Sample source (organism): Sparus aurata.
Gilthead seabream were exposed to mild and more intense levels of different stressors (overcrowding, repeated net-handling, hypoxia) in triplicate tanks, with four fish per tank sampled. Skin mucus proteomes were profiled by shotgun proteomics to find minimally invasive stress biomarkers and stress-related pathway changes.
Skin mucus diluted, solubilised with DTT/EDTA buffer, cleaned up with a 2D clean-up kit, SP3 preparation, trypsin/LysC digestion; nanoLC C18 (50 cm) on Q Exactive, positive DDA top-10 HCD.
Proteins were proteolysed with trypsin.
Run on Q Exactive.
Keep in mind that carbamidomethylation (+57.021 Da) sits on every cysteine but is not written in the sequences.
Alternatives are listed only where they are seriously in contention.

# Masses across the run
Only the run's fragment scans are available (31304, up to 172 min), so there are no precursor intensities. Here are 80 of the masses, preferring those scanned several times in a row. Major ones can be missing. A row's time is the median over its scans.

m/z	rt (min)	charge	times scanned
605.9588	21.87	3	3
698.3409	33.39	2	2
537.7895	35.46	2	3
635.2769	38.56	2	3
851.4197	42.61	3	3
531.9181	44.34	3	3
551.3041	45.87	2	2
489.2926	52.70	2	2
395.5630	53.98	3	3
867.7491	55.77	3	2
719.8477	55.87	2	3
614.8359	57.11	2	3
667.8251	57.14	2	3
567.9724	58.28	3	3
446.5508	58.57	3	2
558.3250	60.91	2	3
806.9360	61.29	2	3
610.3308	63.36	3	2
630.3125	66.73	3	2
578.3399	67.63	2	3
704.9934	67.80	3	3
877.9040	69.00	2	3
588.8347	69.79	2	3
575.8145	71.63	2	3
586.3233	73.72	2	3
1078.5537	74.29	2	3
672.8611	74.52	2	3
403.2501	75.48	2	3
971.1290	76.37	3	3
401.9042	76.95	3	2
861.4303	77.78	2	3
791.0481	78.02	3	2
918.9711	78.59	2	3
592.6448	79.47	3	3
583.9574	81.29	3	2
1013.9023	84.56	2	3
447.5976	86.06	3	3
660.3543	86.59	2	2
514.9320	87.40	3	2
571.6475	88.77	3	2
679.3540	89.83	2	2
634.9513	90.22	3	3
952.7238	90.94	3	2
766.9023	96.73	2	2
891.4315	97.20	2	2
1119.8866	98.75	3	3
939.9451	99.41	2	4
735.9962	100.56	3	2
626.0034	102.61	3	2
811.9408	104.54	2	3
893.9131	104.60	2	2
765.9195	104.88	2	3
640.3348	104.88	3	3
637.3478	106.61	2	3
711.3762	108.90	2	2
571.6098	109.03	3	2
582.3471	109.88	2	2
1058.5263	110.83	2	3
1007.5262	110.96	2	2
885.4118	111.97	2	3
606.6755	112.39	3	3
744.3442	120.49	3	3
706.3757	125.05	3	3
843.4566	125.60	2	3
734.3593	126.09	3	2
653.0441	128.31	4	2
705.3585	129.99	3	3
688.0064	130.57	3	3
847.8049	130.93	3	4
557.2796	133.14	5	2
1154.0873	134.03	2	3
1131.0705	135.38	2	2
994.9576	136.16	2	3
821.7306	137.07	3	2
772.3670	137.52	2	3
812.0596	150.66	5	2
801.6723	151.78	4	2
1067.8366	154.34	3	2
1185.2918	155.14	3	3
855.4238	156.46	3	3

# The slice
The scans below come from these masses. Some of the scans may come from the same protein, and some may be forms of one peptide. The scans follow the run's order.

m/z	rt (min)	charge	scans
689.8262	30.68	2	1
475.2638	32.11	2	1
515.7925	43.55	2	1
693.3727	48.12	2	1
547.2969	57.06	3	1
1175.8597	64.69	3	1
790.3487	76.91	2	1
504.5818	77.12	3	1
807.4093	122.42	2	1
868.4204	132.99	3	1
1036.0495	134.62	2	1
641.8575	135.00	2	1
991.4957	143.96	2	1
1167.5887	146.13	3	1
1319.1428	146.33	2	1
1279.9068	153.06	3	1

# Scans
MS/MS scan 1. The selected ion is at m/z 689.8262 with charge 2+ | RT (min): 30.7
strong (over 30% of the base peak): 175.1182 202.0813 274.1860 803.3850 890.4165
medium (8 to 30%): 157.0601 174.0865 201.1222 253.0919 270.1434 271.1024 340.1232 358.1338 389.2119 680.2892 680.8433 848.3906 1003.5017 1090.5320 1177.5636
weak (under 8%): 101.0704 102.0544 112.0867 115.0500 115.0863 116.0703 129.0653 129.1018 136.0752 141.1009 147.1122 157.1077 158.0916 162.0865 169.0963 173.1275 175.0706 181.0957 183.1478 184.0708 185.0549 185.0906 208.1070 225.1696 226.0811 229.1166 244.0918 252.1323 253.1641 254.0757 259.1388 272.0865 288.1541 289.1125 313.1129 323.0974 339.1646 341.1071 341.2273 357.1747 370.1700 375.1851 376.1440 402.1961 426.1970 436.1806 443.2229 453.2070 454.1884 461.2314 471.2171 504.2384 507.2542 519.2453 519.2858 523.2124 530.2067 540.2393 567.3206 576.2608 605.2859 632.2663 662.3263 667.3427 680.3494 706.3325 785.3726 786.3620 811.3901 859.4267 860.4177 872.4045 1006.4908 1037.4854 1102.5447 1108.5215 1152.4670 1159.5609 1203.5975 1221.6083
Peak labels: 175.12 -> y(1) +R; 274.19 -> y(2) +V; 389.21 -> y(3) +D; 504.24 -> y(4) +D; 605.29 -> y(5) +T; 706.33 -> y(6) +T; 803.39 -> y(7) +P; 402.20 -> y(7)++; 890.42 -> y(8) +S; 1003.50 -> y(9) +L; 1090.53 -> y(10) +S; 1177.56 -> y(11) +S; 202.08 -> b(2) +NS; 289.11 -> b(3) +S; 376.14 -> b(4) +S; 576.26 -> b(6) +LS; 157.11 -> y(1)-H2O; 158.09 -> y(1)-NH3; 785.37 -> y(7)-H2O; 786.36 -> y(7)-NH3; 872.40 -> y(8)-H2O; 1159.56 -> y(11)-H2O; 184.07 -> b(2)-H2O; 185.05 -> b(2)-NH3; 271.10 -> b(3)-H2O; 272.09 -> b(3)-NH3; 358.13 -> b(4)-H2O; 471.22 -> b(5)-H2O; 174.09 -> a(2); 157.06 -> internal SS-H2O; 173.13 -> internal SL-CO; 175.07 -> internal SS; 185.09 -> internal SP; 201.12 -> internal SL; 270.14 -> internal SSL-H2O; 288.15 -> internal SSL; 375.19 -> internal SSSL; 530.21 -> internal PTTDD; 112.09 -> immonium R-NH3
Plausible peptides:
1. NSSSLSPTTDDVR | 99%
Protein: Peptide-N(4)-(N-acetyl-beta-glucosaminyl)asparagine amidase (NGLY1, A0A671WCM9)
Likely co-fragmented peptide: RLAPEYETAATR, charge 2, m/z 689.36; its peaks: 341.23 -> b(3); 519.29 -> y(5); 567.32 -> b(5); 811.39 -> y(7); 859.43 -> b(7); 1037.49 -> y(9); 1102.54 -> b(10); 1108.52 -> y(10); 1203.60 -> b(11); 1221.61 -> y(11)

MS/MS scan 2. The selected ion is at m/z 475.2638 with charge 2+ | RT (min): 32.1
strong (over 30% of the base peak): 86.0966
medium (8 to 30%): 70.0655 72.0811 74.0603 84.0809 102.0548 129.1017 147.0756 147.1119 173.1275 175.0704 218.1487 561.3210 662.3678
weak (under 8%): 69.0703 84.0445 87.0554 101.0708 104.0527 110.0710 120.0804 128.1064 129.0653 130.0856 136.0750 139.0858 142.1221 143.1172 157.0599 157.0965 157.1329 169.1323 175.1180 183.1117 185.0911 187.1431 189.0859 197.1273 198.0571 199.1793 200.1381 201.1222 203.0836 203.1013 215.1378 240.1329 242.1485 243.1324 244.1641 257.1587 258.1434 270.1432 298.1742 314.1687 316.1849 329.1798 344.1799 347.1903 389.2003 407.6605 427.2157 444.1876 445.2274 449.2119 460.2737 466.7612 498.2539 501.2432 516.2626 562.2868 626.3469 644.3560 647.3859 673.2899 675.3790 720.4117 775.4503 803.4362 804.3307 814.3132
Peak labels: 147.11 -> y(1) +K; 218.15 -> y(2) +A; 347.19 -> y(3) +E; 460.27 -> y(4) +L; 561.32 -> y(5) +T; 662.37 -> y(6) +T; 775.45 -> y(7) +I; 175.07 -> b(2) +SS; 389.20 -> b(4) +IT; 129.10 -> y(1)-H2O; 130.09 -> y(1)-NH3; 200.14 -> y(2)-H2O; 201.12 -> y(2)-NH3; 329.18 -> y(3)-H2O; 644.36 -> y(6)-H2O; 157.06 -> b(2)-H2O; 270.14 -> b(3)-H2O; 147.08 -> a(2); 185.09 -> internal TT-H2O; 187.14 -> internal IT-CO; 197.13 -> internal IT-H2O; 203.10 -> internal TT; 215.14 -> internal IT; 243.13 -> internal LE; 298.17 -> internal ITT-H2O; 314.17 -> internal LEA; 316.18 -> internal ITT; 344.18 -> internal TLE; 445.23 -> internal TTLE; 74.06 -> immonium T; 84.04 -> immonium E-H2O; 84.08 -> immonium K-NH3; 86.10 -> immonium L/I; 102.05 -> immonium E
Plausible peptides:
1. SSITTLEAK | 99%
Protein: Myosin-9 (MYH9, A0A671YFK1)

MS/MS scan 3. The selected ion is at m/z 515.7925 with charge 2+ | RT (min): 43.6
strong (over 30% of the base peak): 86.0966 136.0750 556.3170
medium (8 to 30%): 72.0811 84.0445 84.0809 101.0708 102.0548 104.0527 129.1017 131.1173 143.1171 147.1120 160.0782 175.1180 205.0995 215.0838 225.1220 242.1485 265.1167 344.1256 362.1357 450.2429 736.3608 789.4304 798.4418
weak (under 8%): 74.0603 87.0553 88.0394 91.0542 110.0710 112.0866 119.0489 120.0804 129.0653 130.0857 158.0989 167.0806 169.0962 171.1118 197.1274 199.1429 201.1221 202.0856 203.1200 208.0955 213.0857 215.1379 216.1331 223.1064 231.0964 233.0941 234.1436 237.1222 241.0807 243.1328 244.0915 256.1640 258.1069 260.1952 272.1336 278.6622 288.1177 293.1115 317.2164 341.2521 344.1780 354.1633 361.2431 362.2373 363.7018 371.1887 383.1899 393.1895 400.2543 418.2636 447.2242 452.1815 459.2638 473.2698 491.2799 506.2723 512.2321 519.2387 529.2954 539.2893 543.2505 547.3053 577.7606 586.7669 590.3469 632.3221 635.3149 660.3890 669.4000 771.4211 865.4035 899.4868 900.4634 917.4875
Peak labels: 147.11 -> y(1) +K; 260.20 -> y(2) +I; 361.24 -> y(3) +T; 418.26 -> y(4) +G; 547.31 -> y(5) +E; 660.39 -> y(6) +L; 789.43 -> y(7) +E; 917.49 -> y(8) +Q; 242.15 -> b(2) +LQ; 371.19 -> b(3) +E; 129.10 -> y(1)-H2O; 130.09 -> y(1)-NH3; 400.25 -> y(4)-H2O; 201.12 -> y(4)-NH3++; 529.30 -> y(5)-H2O; 771.42 -> y(7)-H2O; 900.46 -> y(8)-NH3; 450.24 -> y(8)-H2O++; 225.12 -> b(2)-NH3; 354.16 -> b(3)-NH3; 288.12 -> internal EGT; 74.06 -> immonium T; 84.04 -> immonium E-H2O; 84.08 -> immonium K-NH3; 86.10 -> immonium L/I; 101.07 -> immonium Q; 102.05 -> immonium E
Plausible peptides:
1. LQELEGTIK | 99%
Protein: Myosin-9 (MYH9, A0A671YFK1)

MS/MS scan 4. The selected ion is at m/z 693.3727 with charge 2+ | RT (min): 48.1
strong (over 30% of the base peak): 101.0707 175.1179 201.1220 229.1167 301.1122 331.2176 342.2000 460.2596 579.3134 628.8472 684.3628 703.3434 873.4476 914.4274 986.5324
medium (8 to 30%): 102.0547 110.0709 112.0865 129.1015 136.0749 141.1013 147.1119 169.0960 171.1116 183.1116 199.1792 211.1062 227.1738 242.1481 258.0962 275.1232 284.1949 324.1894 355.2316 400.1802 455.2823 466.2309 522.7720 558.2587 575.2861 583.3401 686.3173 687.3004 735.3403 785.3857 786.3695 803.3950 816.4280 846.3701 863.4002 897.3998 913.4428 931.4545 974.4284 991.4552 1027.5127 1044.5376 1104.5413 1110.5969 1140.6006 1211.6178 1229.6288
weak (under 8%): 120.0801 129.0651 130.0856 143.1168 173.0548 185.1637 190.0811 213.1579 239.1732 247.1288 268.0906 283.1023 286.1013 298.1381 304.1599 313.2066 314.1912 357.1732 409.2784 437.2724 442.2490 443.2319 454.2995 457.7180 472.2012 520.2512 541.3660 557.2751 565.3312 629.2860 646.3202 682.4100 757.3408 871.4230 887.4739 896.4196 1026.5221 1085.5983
Peak labels: 175.12 -> y(1) +R; 331.22 -> y(2) +R; 460.26 -> y(3) +E; 575.29 -> y(4) +D; 803.40 -> y(6) +VE; 931.45 -> y(7) +Q; 466.23 -> y(7)++; 1044.54 -> y(8) +L; 522.77 -> y(8)++; 579.31 -> y(9)++ +L; 628.85 -> y(10)++ +V; 229.12 -> b(2) +EV; 342.20 -> b(3) +L; 455.28 -> b(4) +L; 583.34 -> b(5) +Q; 682.41 -> b(6) +V; 1211.62 -> b(10); 313.21 -> y(2)-H2O; 314.19 -> y(2)-NH3; 442.25 -> y(3)-H2O; 443.23 -> y(3)-NH3; 557.28 -> y(4)-H2O; 558.26 -> y(4)-NH3; 686.32 -> y(5)-H2O; 687.30 -> y(5)-NH3; 785.39 -> y(6)-H2O; 786.37 -> y(6)-NH3; 913.44 -> y(7)-H2O; 914.43 -> y(7)-NH3; 457.72 -> y(7)-NH3++; 1026.52 -> y(8)-H2O; 1027.51 -> y(8)-NH3; 1140.60 -> y(9)-NH3; 211.11 -> b(2)-H2O; 324.19 -> b(3)-H2O; 437.27 -> b(4)-H2O; 565.33 -> b(5)-H2O; 102.05 -> a(1); 201.12 -> a(2); 684.36 -> precursor-H2O++; 185.16 -> internal VL-CO; 199.18 -> internal LL-CO; 213.16 -> internal VL; 227.17 -> internal LL; 242.15 -> internal LQ; 355.23 -> internal LLQ; 357.17 -> internal QVE; 454.30 -> internal VLLQ; 472.20 -> internal QVED; 101.07 -> immonium Q; 112.09 -> immonium R-NH3
Plausible peptides:
1. EVLLQVEDERR | 99%
Protein: Myosin-9 (MYH9, A0A671YFK1)

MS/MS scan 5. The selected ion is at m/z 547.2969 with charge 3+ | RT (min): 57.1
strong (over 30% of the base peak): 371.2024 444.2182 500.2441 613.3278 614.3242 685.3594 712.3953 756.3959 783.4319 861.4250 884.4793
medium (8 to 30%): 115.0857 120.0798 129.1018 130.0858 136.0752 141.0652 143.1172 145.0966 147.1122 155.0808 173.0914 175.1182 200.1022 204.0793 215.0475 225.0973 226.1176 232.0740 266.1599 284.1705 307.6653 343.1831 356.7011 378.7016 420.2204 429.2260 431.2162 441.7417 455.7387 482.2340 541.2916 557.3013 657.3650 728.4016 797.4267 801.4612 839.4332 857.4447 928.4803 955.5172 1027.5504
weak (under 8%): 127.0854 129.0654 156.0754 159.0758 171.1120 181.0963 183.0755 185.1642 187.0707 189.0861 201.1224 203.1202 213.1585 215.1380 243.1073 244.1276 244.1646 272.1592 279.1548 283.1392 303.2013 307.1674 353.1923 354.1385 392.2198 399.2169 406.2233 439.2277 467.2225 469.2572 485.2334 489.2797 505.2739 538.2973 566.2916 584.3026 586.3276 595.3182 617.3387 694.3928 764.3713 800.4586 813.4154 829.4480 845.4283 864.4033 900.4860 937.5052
Peak labels: 147.11 -> y(1) +K; 284.17 -> y(2) +H; 371.20 -> y(3) +S; 500.24 -> y(4) +E; 613.33 -> y(5) +I; 307.17 -> y(5)++; 712.40 -> y(6) +V; 356.70 -> y(6)++; 783.43 -> y(7) +A; 392.22 -> y(7)++; 884.48 -> y(8) +T; 955.52 -> y(9) +A; 444.22 -> b(4); 557.30 -> b(5) +L; 279.15 -> b(5)++; 614.32 -> b(6) +G; 307.67 -> b(6)++; 685.36 -> b(7) +A; 343.18 -> b(7)++; 756.40 -> b(8) +A; 378.70 -> b(8)++; 857.44 -> b(9) +T; 429.23 -> b(9)++; 928.48 -> b(10) +A; 1027.55 -> b(11) +V; 129.10 -> y(1)-H2O; 130.09 -> y(1)-NH3; 266.16 -> y(2)-H2O; 353.19 -> y(3)-H2O; 482.23 -> y(4)-H2O; 595.32 -> y(5)-H2O; 937.51 -> y(9)-H2O; 469.26 -> y(9)-H2O++; 839.43 -> b(9)-H2O; 420.22 -> b(9)-H2O++; 455.74 -> b(10)-H2O++; 505.27 -> b(11)-H2O++; 586.33 -> a(6); 657.37 -> a(7); 728.40 -> a(8); 829.45 -> a(9); 900.49 -> a(10); 541.29 -> precursor-H2O+++; 129.07 -> internal GA; 141.07 -> internal AS-H2O; 143.12 -> internal LG-CO; 145.10 -> internal AT-CO; 155.08 -> internal AT-H2O; 159.08 -> internal AS; 171.11 -> internal LG; 173.09 -> internal AT; 185.16 -> internal VI-CO; 200.10 -> internal GAA; 213.16 -> internal VI; 225.10 -> internal SH; 226.12 -> internal AAT-H2O; 244.13 -> internal AAT; 272.16 -> internal TAV; 354.14 -> internal ESH; 467.22 -> internal IESH
Plausible peptides:
1. RASELGAATAVIESHK | 99%
Protein: Glutathione reductase (GSR, A0A671XW88)

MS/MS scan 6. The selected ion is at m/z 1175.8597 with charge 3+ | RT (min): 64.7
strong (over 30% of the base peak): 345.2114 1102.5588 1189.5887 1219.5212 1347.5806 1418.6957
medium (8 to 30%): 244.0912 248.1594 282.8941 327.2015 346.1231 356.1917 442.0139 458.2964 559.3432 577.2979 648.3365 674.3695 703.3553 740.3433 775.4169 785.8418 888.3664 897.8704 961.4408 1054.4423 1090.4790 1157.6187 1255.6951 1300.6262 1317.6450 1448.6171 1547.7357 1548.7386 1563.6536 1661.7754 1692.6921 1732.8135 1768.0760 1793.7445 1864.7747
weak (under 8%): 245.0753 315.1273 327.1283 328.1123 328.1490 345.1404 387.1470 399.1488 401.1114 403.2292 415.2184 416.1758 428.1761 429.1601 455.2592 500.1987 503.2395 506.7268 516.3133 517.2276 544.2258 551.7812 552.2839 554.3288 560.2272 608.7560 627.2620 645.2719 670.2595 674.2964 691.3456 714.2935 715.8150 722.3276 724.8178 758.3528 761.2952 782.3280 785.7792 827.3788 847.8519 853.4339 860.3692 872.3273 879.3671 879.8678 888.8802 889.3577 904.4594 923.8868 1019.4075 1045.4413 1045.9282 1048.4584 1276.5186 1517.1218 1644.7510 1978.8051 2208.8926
Peak labels: 248.16 -> y(2) +TK; 345.21 -> y(3) +P; 458.30 -> y(4) +L; 559.34 -> y(5) +T; 674.37 -> y(6) +D; 775.42 -> y(7) +T; 904.46 -> y(8) +E; 1102.56 -> y(10) +PT; 551.78 -> y(10)++; 1189.59 -> y(11) +S; 1317.65 -> y(12) +Q; 1418.70 -> y(13) +T; 1547.74 -> y(14) +E; 1661.78 -> y(15) +N; 1732.81 -> y(16) +A; 703.36 -> b(6); 961.44 -> b(8) +EE; 1090.48 -> b(9) +E; 1219.52 -> b(10) +E; 1347.58 -> b(11) +Q; 674.30 -> b(11)++; 1448.62 -> b(12) +T; 724.82 -> b(12)++; 1563.65 -> b(13) +D; 782.33 -> b(13)++; 1692.69 -> b(14) +E; 1793.74 -> b(15) +T; 1864.77 -> b(16) +A; 1978.81 -> b(17) +N; 1054.44 -> b(18)++ +E; 2208.89 -> b(19) +T; 327.20 -> y(3)-H2O; 1300.63 -> y(12)-NH3; 1644.75 -> y(15)-NH3; 715.82 -> b(12)-H2O++; 888.37 -> b(15)-H2O++; 923.89 -> b(16)-H2O++; 1045.44 -> b(18)-H2O++; 1045.93 -> b(18)-NH3++; 244.09 -> internal NE; 245.08 -> internal DE; 315.13 -> internal ANE; 327.13 -> internal QTD-H2O; 328.11 -> internal TDE-H2O; 328.15 -> internal PTE; 345.14 -> internal QTD; 346.12 -> internal TDE; 387.15 -> internal EEQ; 416.18 -> internal ETAN; 503.24 -> internal SMQR; 544.23 -> internal PTETD; 645.27 -> internal PTETDT; 552.28 -> y(10)++ M+1; 1548.74 -> y(14) M+1
Plausible peptides:
1. SLSMQREEEEQTDETANETQSPTETDTLPTK | 99%
Protein: Zinc finger protein 185 with LIM domain (znf185, A0A671VRK1)

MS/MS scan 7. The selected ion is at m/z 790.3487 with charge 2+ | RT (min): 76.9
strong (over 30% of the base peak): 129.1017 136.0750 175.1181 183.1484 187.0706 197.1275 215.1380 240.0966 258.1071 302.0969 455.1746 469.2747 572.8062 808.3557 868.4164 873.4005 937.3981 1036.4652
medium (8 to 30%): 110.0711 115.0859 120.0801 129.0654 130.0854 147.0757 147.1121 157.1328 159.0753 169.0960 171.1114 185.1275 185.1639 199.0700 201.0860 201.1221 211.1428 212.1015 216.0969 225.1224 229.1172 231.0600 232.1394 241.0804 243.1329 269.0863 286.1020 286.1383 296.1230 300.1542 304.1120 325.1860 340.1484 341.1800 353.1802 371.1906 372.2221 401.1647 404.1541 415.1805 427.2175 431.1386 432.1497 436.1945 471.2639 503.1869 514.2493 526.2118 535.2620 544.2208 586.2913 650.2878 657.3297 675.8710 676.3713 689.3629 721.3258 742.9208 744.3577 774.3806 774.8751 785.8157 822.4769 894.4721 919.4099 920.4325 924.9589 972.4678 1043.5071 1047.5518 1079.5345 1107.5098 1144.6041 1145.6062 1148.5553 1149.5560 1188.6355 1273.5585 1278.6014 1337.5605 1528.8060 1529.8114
Peak labels: 175.12 -> y(1) +R; 436.19 -> y(3) +M(+15.99)N; 535.26 -> y(4) +V; 650.29 -> y(5) +D; 721.33 -> y(6) +A; 808.36 -> y(7) +S; 937.40 -> y(8) +E; 1036.47 -> y(9) +V; 1107.51 -> y(10) +A; 1337.56 -> y(12) +DD; 243.13 -> b(2) +EL; 544.22 -> b(5) +DDA; 471.26 -> y(4)-CH4SO; 586.29 -> y(5)-CH4SO; 657.33 -> y(6)-CH4SO; 744.36 -> y(7)-CH4SO; 873.40 -> y(8)-CH4SO; 972.47 -> y(9)-CH4SO; 1043.51 -> y(10)-CH4SO; 1273.56 -> y(12)-CH4SO; 225.12 -> b(2)-H2O; 340.15 -> b(3)-H2O; 455.17 -> b(4)-H2O; 526.21 -> b(5)-H2O; 215.14 -> a(2); 286.14 -> internal DAV; 300.15 -> internal AVE; 302.10 -> internal DDA; 401.16 -> internal DDAV; 415.18 -> internal LDDA
Plausible peptides:
1. ELDDAVESADVM(+15.99)NR | 99%
Protein: Myosin-9 (MYH9, A0A671YFK1)
Likely co-fragmented peptide: EQIPITDSPVVVQQHNIPPQK, charge 3, m/z 789.76; its peaks: 147.11 -> y(1); 258.11 -> b(2); 371.19 -> b(3); 372.22 -> y(3); 469.27 -> y(4); 1188.64 -> y(10)

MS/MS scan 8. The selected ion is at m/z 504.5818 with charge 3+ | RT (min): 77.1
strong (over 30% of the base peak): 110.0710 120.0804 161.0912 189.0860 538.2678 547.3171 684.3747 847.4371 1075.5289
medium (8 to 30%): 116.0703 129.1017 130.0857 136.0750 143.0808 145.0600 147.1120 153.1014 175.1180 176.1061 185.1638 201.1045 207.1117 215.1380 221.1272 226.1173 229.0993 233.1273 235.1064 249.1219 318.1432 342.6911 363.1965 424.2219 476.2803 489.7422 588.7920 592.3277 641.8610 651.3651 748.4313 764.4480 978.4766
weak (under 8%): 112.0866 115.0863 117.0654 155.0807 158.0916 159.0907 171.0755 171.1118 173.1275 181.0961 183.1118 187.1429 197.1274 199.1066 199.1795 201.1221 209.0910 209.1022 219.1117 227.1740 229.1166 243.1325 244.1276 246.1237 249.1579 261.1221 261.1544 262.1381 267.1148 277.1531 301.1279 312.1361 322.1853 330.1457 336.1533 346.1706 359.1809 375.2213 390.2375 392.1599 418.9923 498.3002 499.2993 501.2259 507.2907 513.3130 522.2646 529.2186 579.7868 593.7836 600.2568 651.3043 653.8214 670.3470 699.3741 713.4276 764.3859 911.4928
Peak labels: 175.12 -> y(1) +R; 363.20 -> y(3) +TS; 476.28 -> y(4) +I; 547.32 -> y(5) +A; 684.37 -> y(6) +H; 342.69 -> y(6)++; 847.44 -> y(7) +Y; 424.22 -> y(7)++; 978.48 -> y(8) +M; 489.74 -> y(8)++; 1075.53 -> y(9) +P; 538.27 -> y(9)++; 588.79 -> y(10)++ +T; 189.09 -> b(2) +TS; 336.15 -> b(3) +F; 158.09 -> y(1)-NH3; 346.17 -> y(3)-NH3; 579.79 -> y(10)-H2O++; 171.08 -> b(2)-H2O; 318.14 -> b(3)-H2O; 161.09 -> a(2); 171.11 -> internal TP-CO; 181.10 -> internal TP-H2O; 187.14 -> internal IT-CO; 197.13 -> internal IT-H2O; 199.11 -> internal TP; 201.10 -> internal PM-CO; 207.11 -> internal SF-CO; 209.10 -> internal HA; 215.14 -> internal IT; 221.13 -> internal FT-CO; 229.10 -> internal PM; 235.11 -> internal SF; 249.12 -> internal FT; 301.13 -> internal YH; 312.14 -> internal TPM-H2O; 322.19 -> internal HAI; 330.15 -> internal TPM; 392.16 -> internal PMY; 529.22 -> internal PMYH; 600.26 -> internal PMYHA; 110.07 -> immonium H; 112.09 -> immonium R-NH3; 120.08 -> immonium F; 136.08 -> immonium Y
Plausible peptides:
1. TSFTPMYHAITSR | 99%
Protein: Glutathione reductase (GSR, A0A671XW88)

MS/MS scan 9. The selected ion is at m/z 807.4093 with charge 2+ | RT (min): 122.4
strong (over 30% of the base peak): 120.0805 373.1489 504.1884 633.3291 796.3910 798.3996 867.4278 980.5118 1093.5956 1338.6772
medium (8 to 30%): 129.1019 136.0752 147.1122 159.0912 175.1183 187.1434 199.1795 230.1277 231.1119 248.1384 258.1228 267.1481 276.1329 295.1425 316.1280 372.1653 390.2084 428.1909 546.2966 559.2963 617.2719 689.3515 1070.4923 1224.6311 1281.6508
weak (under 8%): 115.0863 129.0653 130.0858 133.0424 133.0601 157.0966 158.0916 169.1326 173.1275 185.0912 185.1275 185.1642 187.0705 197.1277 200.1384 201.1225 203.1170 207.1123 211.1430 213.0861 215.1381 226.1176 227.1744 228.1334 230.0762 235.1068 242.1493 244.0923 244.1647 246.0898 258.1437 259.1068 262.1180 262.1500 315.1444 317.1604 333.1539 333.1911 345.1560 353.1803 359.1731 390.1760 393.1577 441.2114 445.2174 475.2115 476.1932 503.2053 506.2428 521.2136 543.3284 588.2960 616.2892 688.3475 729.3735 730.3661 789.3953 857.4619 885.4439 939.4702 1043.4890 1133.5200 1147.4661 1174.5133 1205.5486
Peak labels: 175.12 -> y(1) +R; 262.15 -> y(2) +S; 390.21 -> y(3) +Q; 546.30 -> y(5) +GV; 633.33 -> y(6) +S; 796.39 -> y(7) +Y; 867.43 -> y(8) +A; 980.51 -> y(9) +L; 1093.60 -> y(10) +L; 1281.65 -> y(12) +GM; 1338.68 -> y(13) +G; 276.13 -> b(2) +QF; 333.15 -> b(3) +G; 390.18 -> b(4) +G; 521.21 -> b(5) +M; 158.09 -> y(1)-NH3; 258.12 -> b(2)-H2O; 259.11 -> b(2)-NH3; 315.14 -> b(3)-H2O; 316.13 -> b(3)-NH3; 372.17 -> b(4)-H2O; 373.15 -> b(4)-NH3; 503.21 -> b(5)-H2O; 504.19 -> b(5)-NH3; 616.29 -> b(6)-H2O; 617.27 -> b(6)-NH3; 729.37 -> b(7)-H2O; 248.14 -> a(2); 798.40 -> precursor-H2O++; 129.10 -> internal GV-CO; 157.10 -> internal GV; 185.13 -> internal LA; 199.18 -> internal LL-CO; 200.14 -> internal VQ-CO; 207.11 -> internal AY-CO; 227.17 -> internal LL; 228.13 -> internal VQ; 235.11 -> internal AY; 246.09 -> internal GGM; 262.12 -> internal FGG; 359.17 -> internal GGML; 393.16 -> internal FGGM; 120.08 -> immonium F; 136.08 -> immonium Y
Plausible peptides:
1. QFGGMLLAYSGVQSR | 99%
Protein: Calcium uptake protein 1, mitochondrial (MICU1, A0A671YSS3)

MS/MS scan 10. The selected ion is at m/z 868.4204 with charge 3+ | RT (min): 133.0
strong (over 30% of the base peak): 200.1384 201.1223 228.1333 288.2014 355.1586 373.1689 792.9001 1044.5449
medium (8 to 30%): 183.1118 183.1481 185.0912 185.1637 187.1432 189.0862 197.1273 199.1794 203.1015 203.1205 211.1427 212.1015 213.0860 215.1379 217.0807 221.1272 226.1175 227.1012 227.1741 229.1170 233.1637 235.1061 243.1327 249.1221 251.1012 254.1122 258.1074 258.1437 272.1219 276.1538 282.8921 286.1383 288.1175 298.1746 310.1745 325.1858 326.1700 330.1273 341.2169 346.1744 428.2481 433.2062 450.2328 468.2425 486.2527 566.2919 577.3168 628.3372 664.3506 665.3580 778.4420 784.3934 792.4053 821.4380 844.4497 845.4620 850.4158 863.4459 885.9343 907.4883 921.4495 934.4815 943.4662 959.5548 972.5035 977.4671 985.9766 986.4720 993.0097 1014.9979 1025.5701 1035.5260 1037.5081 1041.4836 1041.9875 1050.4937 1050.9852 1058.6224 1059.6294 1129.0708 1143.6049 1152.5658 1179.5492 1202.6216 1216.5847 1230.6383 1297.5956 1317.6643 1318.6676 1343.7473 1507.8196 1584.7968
Peak labels: 288.20 -> y(2) +LR; 566.29 -> y(4) +YD; 665.36 -> y(5) +V; 778.44 -> y(6) +L; 907.49 -> y(7) +E; 1044.54 -> y(8) +H; 1143.60 -> y(9) +V; 1230.64 -> y(10) +S; 1584.80 -> y(13) +PEQ; 792.90 -> y(13)++; 850.42 -> y(14)++ +D; 885.93 -> y(15)++ +A; 921.45 -> y(16)++ +A; 985.98 -> y(17)++ +E; 1050.49 -> y(18)++ +E; 189.09 -> b(2) +ST; 784.39 -> y(13)-NH3++; 977.47 -> y(17)-NH3++; 1041.48 -> y(18)-H2O++; 1041.99 -> y(18)-NH3++; 272.12 -> b(3)-H2O; 373.17 -> b(4)-H2O; 486.25 -> b(5)-H2O; 258.11 -> internal AAD; 330.13 -> internal EEA; 355.16 -> internal PEQ; 986.47 -> y(17)++ M+1
Plausible peptides:
1. STTTLEEAADPEQSVHELVYDLR | 99%
Protein: WD repeat-containing protein 11 (WDR11, A0A671XGM0)

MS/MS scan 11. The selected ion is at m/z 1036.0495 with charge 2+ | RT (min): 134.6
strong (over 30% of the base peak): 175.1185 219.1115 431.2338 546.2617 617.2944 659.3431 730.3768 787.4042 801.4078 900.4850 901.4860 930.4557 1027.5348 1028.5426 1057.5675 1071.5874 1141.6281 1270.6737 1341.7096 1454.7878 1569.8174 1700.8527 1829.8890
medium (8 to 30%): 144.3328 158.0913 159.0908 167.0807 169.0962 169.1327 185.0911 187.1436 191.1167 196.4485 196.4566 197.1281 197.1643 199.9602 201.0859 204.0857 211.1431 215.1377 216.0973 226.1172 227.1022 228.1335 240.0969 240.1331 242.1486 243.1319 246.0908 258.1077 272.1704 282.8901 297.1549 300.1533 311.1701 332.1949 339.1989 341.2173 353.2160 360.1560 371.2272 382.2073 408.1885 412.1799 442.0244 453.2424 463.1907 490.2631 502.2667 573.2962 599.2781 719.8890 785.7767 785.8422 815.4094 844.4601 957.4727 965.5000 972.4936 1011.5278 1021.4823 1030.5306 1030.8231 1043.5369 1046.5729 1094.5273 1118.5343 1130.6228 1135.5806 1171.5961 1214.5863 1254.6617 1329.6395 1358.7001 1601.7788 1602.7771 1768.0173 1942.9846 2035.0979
Peak labels: 175.12 -> y(1) +R; 431.23 -> y(4) +AAN; 546.26 -> y(5) +D; 659.34 -> y(6) +I; 787.40 -> y(7) +Q; 900.49 -> y(8) +L; 1028.54 -> y(9) +Q; 1141.63 -> y(10) +L; 1270.67 -> y(11) +E; 1341.71 -> y(12) +A; 1454.79 -> y(13) +L; 1569.82 -> y(14) +D; 1700.85 -> y(15) +M; 1829.89 -> y(16) +E; 1942.98 -> y(17) +L; 371.23 -> b(3) +KLE; 502.27 -> b(4) +M; 617.29 -> b(5) +D; 730.38 -> b(6) +L; 801.41 -> b(7) +A; 930.46 -> b(8) +E; 1043.54 -> b(9) +L; 1171.60 -> b(10) +Q; 158.09 -> y(1)-NH3; 353.22 -> b(3)-H2O; 599.28 -> b(5)-H2O; 1027.53 -> precursor-NH3++; 201.09 -> internal AE; 215.14 -> internal LE-CO; 242.15 -> internal LQ; 243.13 -> internal LE; 258.11 -> internal DAA; 300.15 -> internal DLA; 360.16 -> internal MDL
Plausible peptides:
1. KLEMDLAELQLQIDAANR | 99%
Protein: Myosin-9 (MYH9, A0A671YFK1)

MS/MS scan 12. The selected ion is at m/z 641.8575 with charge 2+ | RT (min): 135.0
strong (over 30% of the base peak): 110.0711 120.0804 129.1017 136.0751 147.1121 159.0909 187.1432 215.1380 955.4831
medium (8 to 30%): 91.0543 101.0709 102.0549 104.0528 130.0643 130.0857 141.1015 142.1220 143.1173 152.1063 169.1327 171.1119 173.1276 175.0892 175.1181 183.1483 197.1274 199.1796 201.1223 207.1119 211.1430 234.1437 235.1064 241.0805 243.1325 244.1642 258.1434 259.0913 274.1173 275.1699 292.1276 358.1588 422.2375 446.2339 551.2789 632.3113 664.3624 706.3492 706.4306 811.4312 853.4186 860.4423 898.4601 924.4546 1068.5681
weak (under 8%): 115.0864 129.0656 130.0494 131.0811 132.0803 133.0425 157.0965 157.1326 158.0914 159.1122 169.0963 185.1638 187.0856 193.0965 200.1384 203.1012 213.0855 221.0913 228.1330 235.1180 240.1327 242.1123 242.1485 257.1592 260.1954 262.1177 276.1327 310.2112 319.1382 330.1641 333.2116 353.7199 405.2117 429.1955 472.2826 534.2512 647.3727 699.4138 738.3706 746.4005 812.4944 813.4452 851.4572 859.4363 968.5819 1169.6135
Peak labels: 147.11 -> y(1) +K; 275.17 -> y(2) +Q; 422.24 -> y(3) +F; 551.28 -> y(4) +E; 664.36 -> y(5) +L; 811.43 -> y(6) +F; 898.46 -> y(7) +S; 955.48 -> y(8) +G; 1068.57 -> y(9) +I; 1169.61 -> y(10) +T; 215.14 -> b(2) +LT; 129.10 -> y(1)-H2O; 130.09 -> y(1)-NH3; 257.16 -> y(2)-H2O; 258.14 -> y(2)-NH3; 405.21 -> y(3)-NH3; 534.25 -> y(4)-NH3; 197.13 -> b(2)-H2O; 310.21 -> b(3)-H2O; 187.14 -> a(2); 274.12 -> internal GSF-H2O; 292.13 -> internal GSF; 101.07 -> immonium Q; 102.05 -> immonium E; 120.08 -> immonium F
Plausible peptides:
1. LTIGSFLEFQK | 99%
Protein: Calcium uptake protein 1, mitochondrial (MICU1, A0A671YSS3)

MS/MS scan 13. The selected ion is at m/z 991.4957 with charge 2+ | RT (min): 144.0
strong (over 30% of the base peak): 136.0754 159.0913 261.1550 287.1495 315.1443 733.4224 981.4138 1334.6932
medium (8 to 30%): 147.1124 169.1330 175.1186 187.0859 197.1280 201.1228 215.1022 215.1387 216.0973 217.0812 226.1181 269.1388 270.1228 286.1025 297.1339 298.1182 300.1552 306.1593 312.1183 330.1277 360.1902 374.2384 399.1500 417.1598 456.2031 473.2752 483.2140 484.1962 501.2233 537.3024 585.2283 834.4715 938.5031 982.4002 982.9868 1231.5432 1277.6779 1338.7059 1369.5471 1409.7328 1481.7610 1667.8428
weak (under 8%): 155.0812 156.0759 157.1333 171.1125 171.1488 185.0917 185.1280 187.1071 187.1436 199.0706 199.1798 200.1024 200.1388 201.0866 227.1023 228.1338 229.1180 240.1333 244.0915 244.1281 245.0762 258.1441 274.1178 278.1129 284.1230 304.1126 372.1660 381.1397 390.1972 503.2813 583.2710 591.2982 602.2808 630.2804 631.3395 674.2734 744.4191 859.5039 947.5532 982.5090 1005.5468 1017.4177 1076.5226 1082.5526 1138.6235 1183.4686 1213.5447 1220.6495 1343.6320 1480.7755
Peak labels: 147.11 -> y(1) +K; 261.16 -> y(2) +N; 374.24 -> y(3) +I; 537.30 -> y(4) +Y; 733.42 -> y(6) +PV; 834.47 -> y(7) +T; 947.55 -> y(8) +L; 1220.65 -> y(11) +GTD; 1277.68 -> y(12) +G; 1334.69 -> y(13) +G; 1481.76 -> y(14) +F; 1667.84 -> y(15) +W; 315.14 -> b(2) +QW; 501.22 -> b(3) +W; 244.13 -> y(2)-NH3; 297.13 -> b(2)-H2O; 298.12 -> b(2)-NH3; 483.21 -> b(3)-H2O; 484.20 -> b(3)-NH3; 630.28 -> b(4)-H2O; 1017.42 -> b(9)-H2O; 1231.54 -> b(11)-H2O; 287.15 -> a(2); 982.99 -> precursor-NH3++; 169.13 -> internal PV-CO; 187.14 -> internal LT-CO; 197.13 -> internal PV; 199.07 -> internal TD-H2O; 200.14 -> internal IN-CO; 201.12 -> internal DL-CO; 215.14 -> internal LT; 216.10 -> internal GGT; 217.08 -> internal TD; 228.13 -> internal IN; 229.12 -> internal DL; 360.19 -> internal PVY; 473.28 -> internal PVYI; 136.08 -> immonium Y; 159.09 -> immonium W
Plausible peptides:
1. QWWFGGGTDLTPVYINK | 99%
Protein: Oxygen-dependent coproporphyrinogen-III oxidase, mitochondrial (CPOX, A0A671YYS3)

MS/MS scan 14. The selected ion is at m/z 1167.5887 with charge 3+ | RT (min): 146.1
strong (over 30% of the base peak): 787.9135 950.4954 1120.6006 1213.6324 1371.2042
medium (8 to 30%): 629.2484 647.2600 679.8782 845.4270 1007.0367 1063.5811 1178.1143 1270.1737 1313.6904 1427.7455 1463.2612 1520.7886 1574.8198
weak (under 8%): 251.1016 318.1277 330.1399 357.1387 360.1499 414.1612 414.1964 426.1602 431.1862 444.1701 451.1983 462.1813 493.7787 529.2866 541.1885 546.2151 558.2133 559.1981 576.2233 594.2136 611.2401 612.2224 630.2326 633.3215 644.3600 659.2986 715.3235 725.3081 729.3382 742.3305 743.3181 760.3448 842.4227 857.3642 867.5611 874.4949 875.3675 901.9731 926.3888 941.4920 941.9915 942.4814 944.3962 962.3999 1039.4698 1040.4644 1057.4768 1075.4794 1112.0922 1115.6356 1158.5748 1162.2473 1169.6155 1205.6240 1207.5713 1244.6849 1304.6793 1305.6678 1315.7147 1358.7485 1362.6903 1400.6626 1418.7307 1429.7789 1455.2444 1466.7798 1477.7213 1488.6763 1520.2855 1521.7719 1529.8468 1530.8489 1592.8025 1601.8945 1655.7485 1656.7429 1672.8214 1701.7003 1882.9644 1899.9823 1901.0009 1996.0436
Peak labels: 529.29 -> y(4); 493.78 -> y(8)++; 644.36 -> y(11)++ +TSL; 1358.75 -> y(12) +A; 679.88 -> y(12)++; 1574.82 -> y(14) +TD; 787.91 -> y(14)++; 845.43 -> y(15)++ +D; 901.97 -> y(16)++ +I; 1899.98 -> y(17) +P; 950.50 -> y(17)++; 1007.04 -> y(18)++ +I; 1063.58 -> y(19)++ +I; 1120.60 -> y(20)++ +N; 1178.11 -> y(21)++ +D; 1213.63 -> y(22)++ +A; 1270.17 -> y(23)++ +L; 1313.69 -> y(24)++ +S; 1371.20 -> y(25)++ +D; 1427.75 -> y(26)++ +L; 1463.26 -> y(27)++ +A; 1520.29 -> y(28)++ +N; 318.13 -> b(3) +TDT; 462.18 -> b(5) +GS; 576.22 -> b(6) +N; 647.26 -> b(7) +A; 760.34 -> b(8) +L; 875.37 -> b(9) +D; 962.40 -> b(10) +S; 1075.48 -> b(11) +L; 1488.68 -> b(15); 1672.82 -> y(15)-NH3; 1882.96 -> y(17)-NH3; 941.49 -> y(17)-H2O++; 941.99 -> y(17)-NH3++; 1996.04 -> y(18)-NH3; 1112.09 -> y(20)-NH3++; 1304.68 -> y(24)-H2O++; 1362.69 -> y(25)-NH3++; 1418.73 -> y(26)-H2O++; 357.14 -> b(4)-H2O; 444.17 -> b(5)-H2O; 558.21 -> b(6)-H2O; 559.20 -> b(6)-NH3; 629.25 -> b(7)-H2O; 630.23 -> b(7)-NH3; 742.33 -> b(8)-H2O; 743.32 -> b(8)-NH3; 857.36 -> b(9)-H2O; 944.40 -> b(10)-H2O; 1057.48 -> b(11)-H2O; 1477.72 -> b(29)-H2O++; 330.14 -> internal GSNA; 360.15 -> internal TGSN; 414.20 -> internal NALD; 1520.79 -> y(28)++ M+1; 1901.00 -> y(17) M+1
Plausible peptides:
1. TDTGSNALDSLADNIIPIDTDATSLSTLRPWAR | 99%
Protein: Zinc finger protein 185 with LIM domain (znf185, A0A671VRK1)

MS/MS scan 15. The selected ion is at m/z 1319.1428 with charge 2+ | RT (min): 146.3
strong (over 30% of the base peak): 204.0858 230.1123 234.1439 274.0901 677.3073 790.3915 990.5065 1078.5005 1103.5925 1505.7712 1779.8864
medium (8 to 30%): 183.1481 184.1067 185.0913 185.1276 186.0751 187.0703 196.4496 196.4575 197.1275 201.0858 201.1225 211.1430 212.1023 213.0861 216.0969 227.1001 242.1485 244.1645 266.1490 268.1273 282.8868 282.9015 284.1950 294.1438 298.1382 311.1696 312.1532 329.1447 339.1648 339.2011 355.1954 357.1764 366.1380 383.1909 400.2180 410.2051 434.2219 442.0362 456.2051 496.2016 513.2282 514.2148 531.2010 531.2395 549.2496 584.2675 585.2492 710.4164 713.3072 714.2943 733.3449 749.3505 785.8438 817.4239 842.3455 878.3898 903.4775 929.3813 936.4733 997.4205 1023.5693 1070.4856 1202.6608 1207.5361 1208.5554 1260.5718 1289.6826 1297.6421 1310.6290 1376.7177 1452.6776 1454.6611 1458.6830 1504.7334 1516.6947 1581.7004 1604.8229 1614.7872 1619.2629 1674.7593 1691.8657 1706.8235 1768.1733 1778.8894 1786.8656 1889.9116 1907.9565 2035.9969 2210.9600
Peak labels: 234.14 -> y(2) +SK; 434.22 -> y(4) +AE; 549.25 -> y(5) +D; 677.31 -> y(6) +Q; 790.39 -> y(7) +L; 903.48 -> y(8) +L; 990.51 -> y(9) +S; 1103.59 -> y(10) +I; 1202.66 -> y(11) +V; 1289.68 -> y(12) +S; 1376.72 -> y(13) +S; 1505.77 -> y(14) +E; 1604.82 -> y(15) +V; 1691.87 -> y(16) +S; 1778.89 -> y(17) +S; 2036.00 -> y(19) +EQ; 230.11 -> b(2) +QT; 531.24 -> b(5) +VSD; 1889.91 -> y(18)-NH3; 212.10 -> b(2)-H2O; 213.09 -> b(2)-NH3; 311.17 -> b(3)-H2O; 312.15 -> b(3)-NH3; 513.23 -> b(5)-H2O; 514.21 -> b(5)-NH3; 584.27 -> b(6)-H2O; 585.25 -> b(6)-NH3; 713.31 -> b(7)-H2O; 714.29 -> b(7)-NH3; 842.35 -> b(8)-NH3; 929.38 -> b(9)-NH3; 1310.63 -> precursor-NH3++; 329.14 -> internal AEQ; 357.18 -> internal LQD; 1779.89 -> y(17) M+1
Plausible peptides:
1. QTVSDAEQSSVESSVISLLQDAESK | 99%
Protein: WD repeat-containing protein 11 (WDR11, A0A671XGM0)

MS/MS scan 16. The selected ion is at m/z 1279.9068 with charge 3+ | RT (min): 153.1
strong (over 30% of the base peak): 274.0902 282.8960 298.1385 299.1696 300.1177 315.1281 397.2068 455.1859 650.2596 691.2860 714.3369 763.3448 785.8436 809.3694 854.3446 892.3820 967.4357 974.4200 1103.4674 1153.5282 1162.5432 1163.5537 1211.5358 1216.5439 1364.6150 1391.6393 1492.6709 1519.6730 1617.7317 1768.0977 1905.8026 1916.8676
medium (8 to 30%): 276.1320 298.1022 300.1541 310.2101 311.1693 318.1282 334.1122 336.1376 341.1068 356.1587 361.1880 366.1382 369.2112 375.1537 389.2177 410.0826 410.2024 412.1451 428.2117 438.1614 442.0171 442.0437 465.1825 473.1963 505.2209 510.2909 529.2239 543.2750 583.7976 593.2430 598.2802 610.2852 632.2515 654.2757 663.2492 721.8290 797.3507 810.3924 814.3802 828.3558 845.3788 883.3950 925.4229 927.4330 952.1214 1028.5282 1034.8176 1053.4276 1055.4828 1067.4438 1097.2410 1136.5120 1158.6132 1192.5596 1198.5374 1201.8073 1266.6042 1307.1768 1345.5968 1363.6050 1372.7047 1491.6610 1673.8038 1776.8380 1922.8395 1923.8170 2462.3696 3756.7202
Peak labels: 336.14 -> y(3) +STE; 465.18 -> y(4) +E; 593.24 -> y(5) +Q; 650.26 -> y(6) +G; 763.34 -> y(7) +L; 892.38 -> y(8) +E; 1519.67 -> y(14); 473.20 -> b(6); 714.34 -> b(8) +QL; 845.38 -> b(9) +M; 974.42 -> b(10) +E; 1103.47 -> b(11) +E; 1216.54 -> b(12) +L; 1363.61 -> b(13) +F; 1491.66 -> b(14) +Q; 1922.84 -> b(19); 318.13 -> y(3)-H2O; 632.25 -> y(6)-H2O; 455.19 -> b(6)-H2O; 828.36 -> b(9)-NH3; 1198.54 -> b(12)-H2O; 1345.60 -> b(13)-H2O; 1905.80 -> b(19)-NH3; 298.14 -> internal PEA; 299.17 -> internal LGQ; 300.15 -> internal EAV; 315.13 -> internal GEQ; 389.22 -> internal LFQ; 397.21 -> internal PEAV; 428.21 -> internal GEQL; 510.29 -> internal PEAVL; 1364.62 -> b(13) M+1; 1492.67 -> b(14) M+1
Plausible peptides:
1. AGSAGEQLMEELFQGEGGMPEAVLGNEDVELGQESTE | 90%
Protein: WD repeat-containing protein 11 (WDR11, A0A671XGM0)

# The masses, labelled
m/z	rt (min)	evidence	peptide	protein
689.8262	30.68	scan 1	NSSSLSPTTDDVR	NGLY1
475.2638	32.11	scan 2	SSITTLEAK	MYH9
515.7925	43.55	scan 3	LQELEGTIK	MYH9
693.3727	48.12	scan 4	EVLLQVEDERR	MYH9
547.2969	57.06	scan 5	RASELGAATAVIESHK	GSR
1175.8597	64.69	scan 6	SLSMQREEEEQTDETANETQSPTETDTLPTK	znf185
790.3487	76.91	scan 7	ELDDAVESADVM(+15.99)NR	MYH9
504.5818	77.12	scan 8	TSFTPMYHAITSR	GSR
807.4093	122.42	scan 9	QFGGMLLAYSGVQSR	MICU1
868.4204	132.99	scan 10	STTTLEEAADPEQSVHELVYDLR	WDR11
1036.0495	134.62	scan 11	KLEMDLAELQLQIDAANR	MYH9
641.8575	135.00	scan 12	LTIGSFLEFQK	MICU1
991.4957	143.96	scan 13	QWWFGGGTDLTPVYINK	CPOX
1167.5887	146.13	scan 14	TDTGSNALDSLADNIIPIDTDATSLSTLRPWAR	znf185
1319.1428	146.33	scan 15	QTVSDAEQSSVESSVISLLQDAESK	WDR11
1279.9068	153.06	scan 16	AGSAGEQLMEELFQGEGGMPEAVLGNEDVELGQESTE	WDR11

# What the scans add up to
- Scans 2, 3, 4, 7 and 11: 5 peptides of Myosin-9 (MYH9, A0A671YFK1). These scans cover residues 1618-1635, 1798-1806, 1811-1819, 1850-1860 and 1903-1916 of its 1960 residues.
- Scans 5 and 8: 2 peptides of Glutathione reductase (GSR, A0A671XW88). These scans cover residues 94-109 and 460-472 of its 537 residues.
- Scans 6 and 14: 2 peptides of Zinc finger protein 185 with LIM domain (znf185, A0A671VRK1). These scans cover residues 763-793 and 869-901 of its 1139 residues.
- Scans 9 and 12: 2 peptides of Calcium uptake protein 1, mitochondrial (MICU1, A0A671YSS3). These scans cover residues 305-315 and 340-354 of its 491 residues.
- Scans 10, 15 and 16: 3 peptides of WD repeat-containing protein 11 (WDR11, A0A671XGM0). These scans cover residues 324-346, 642-666 and 1207-1243 of its 1243 residues.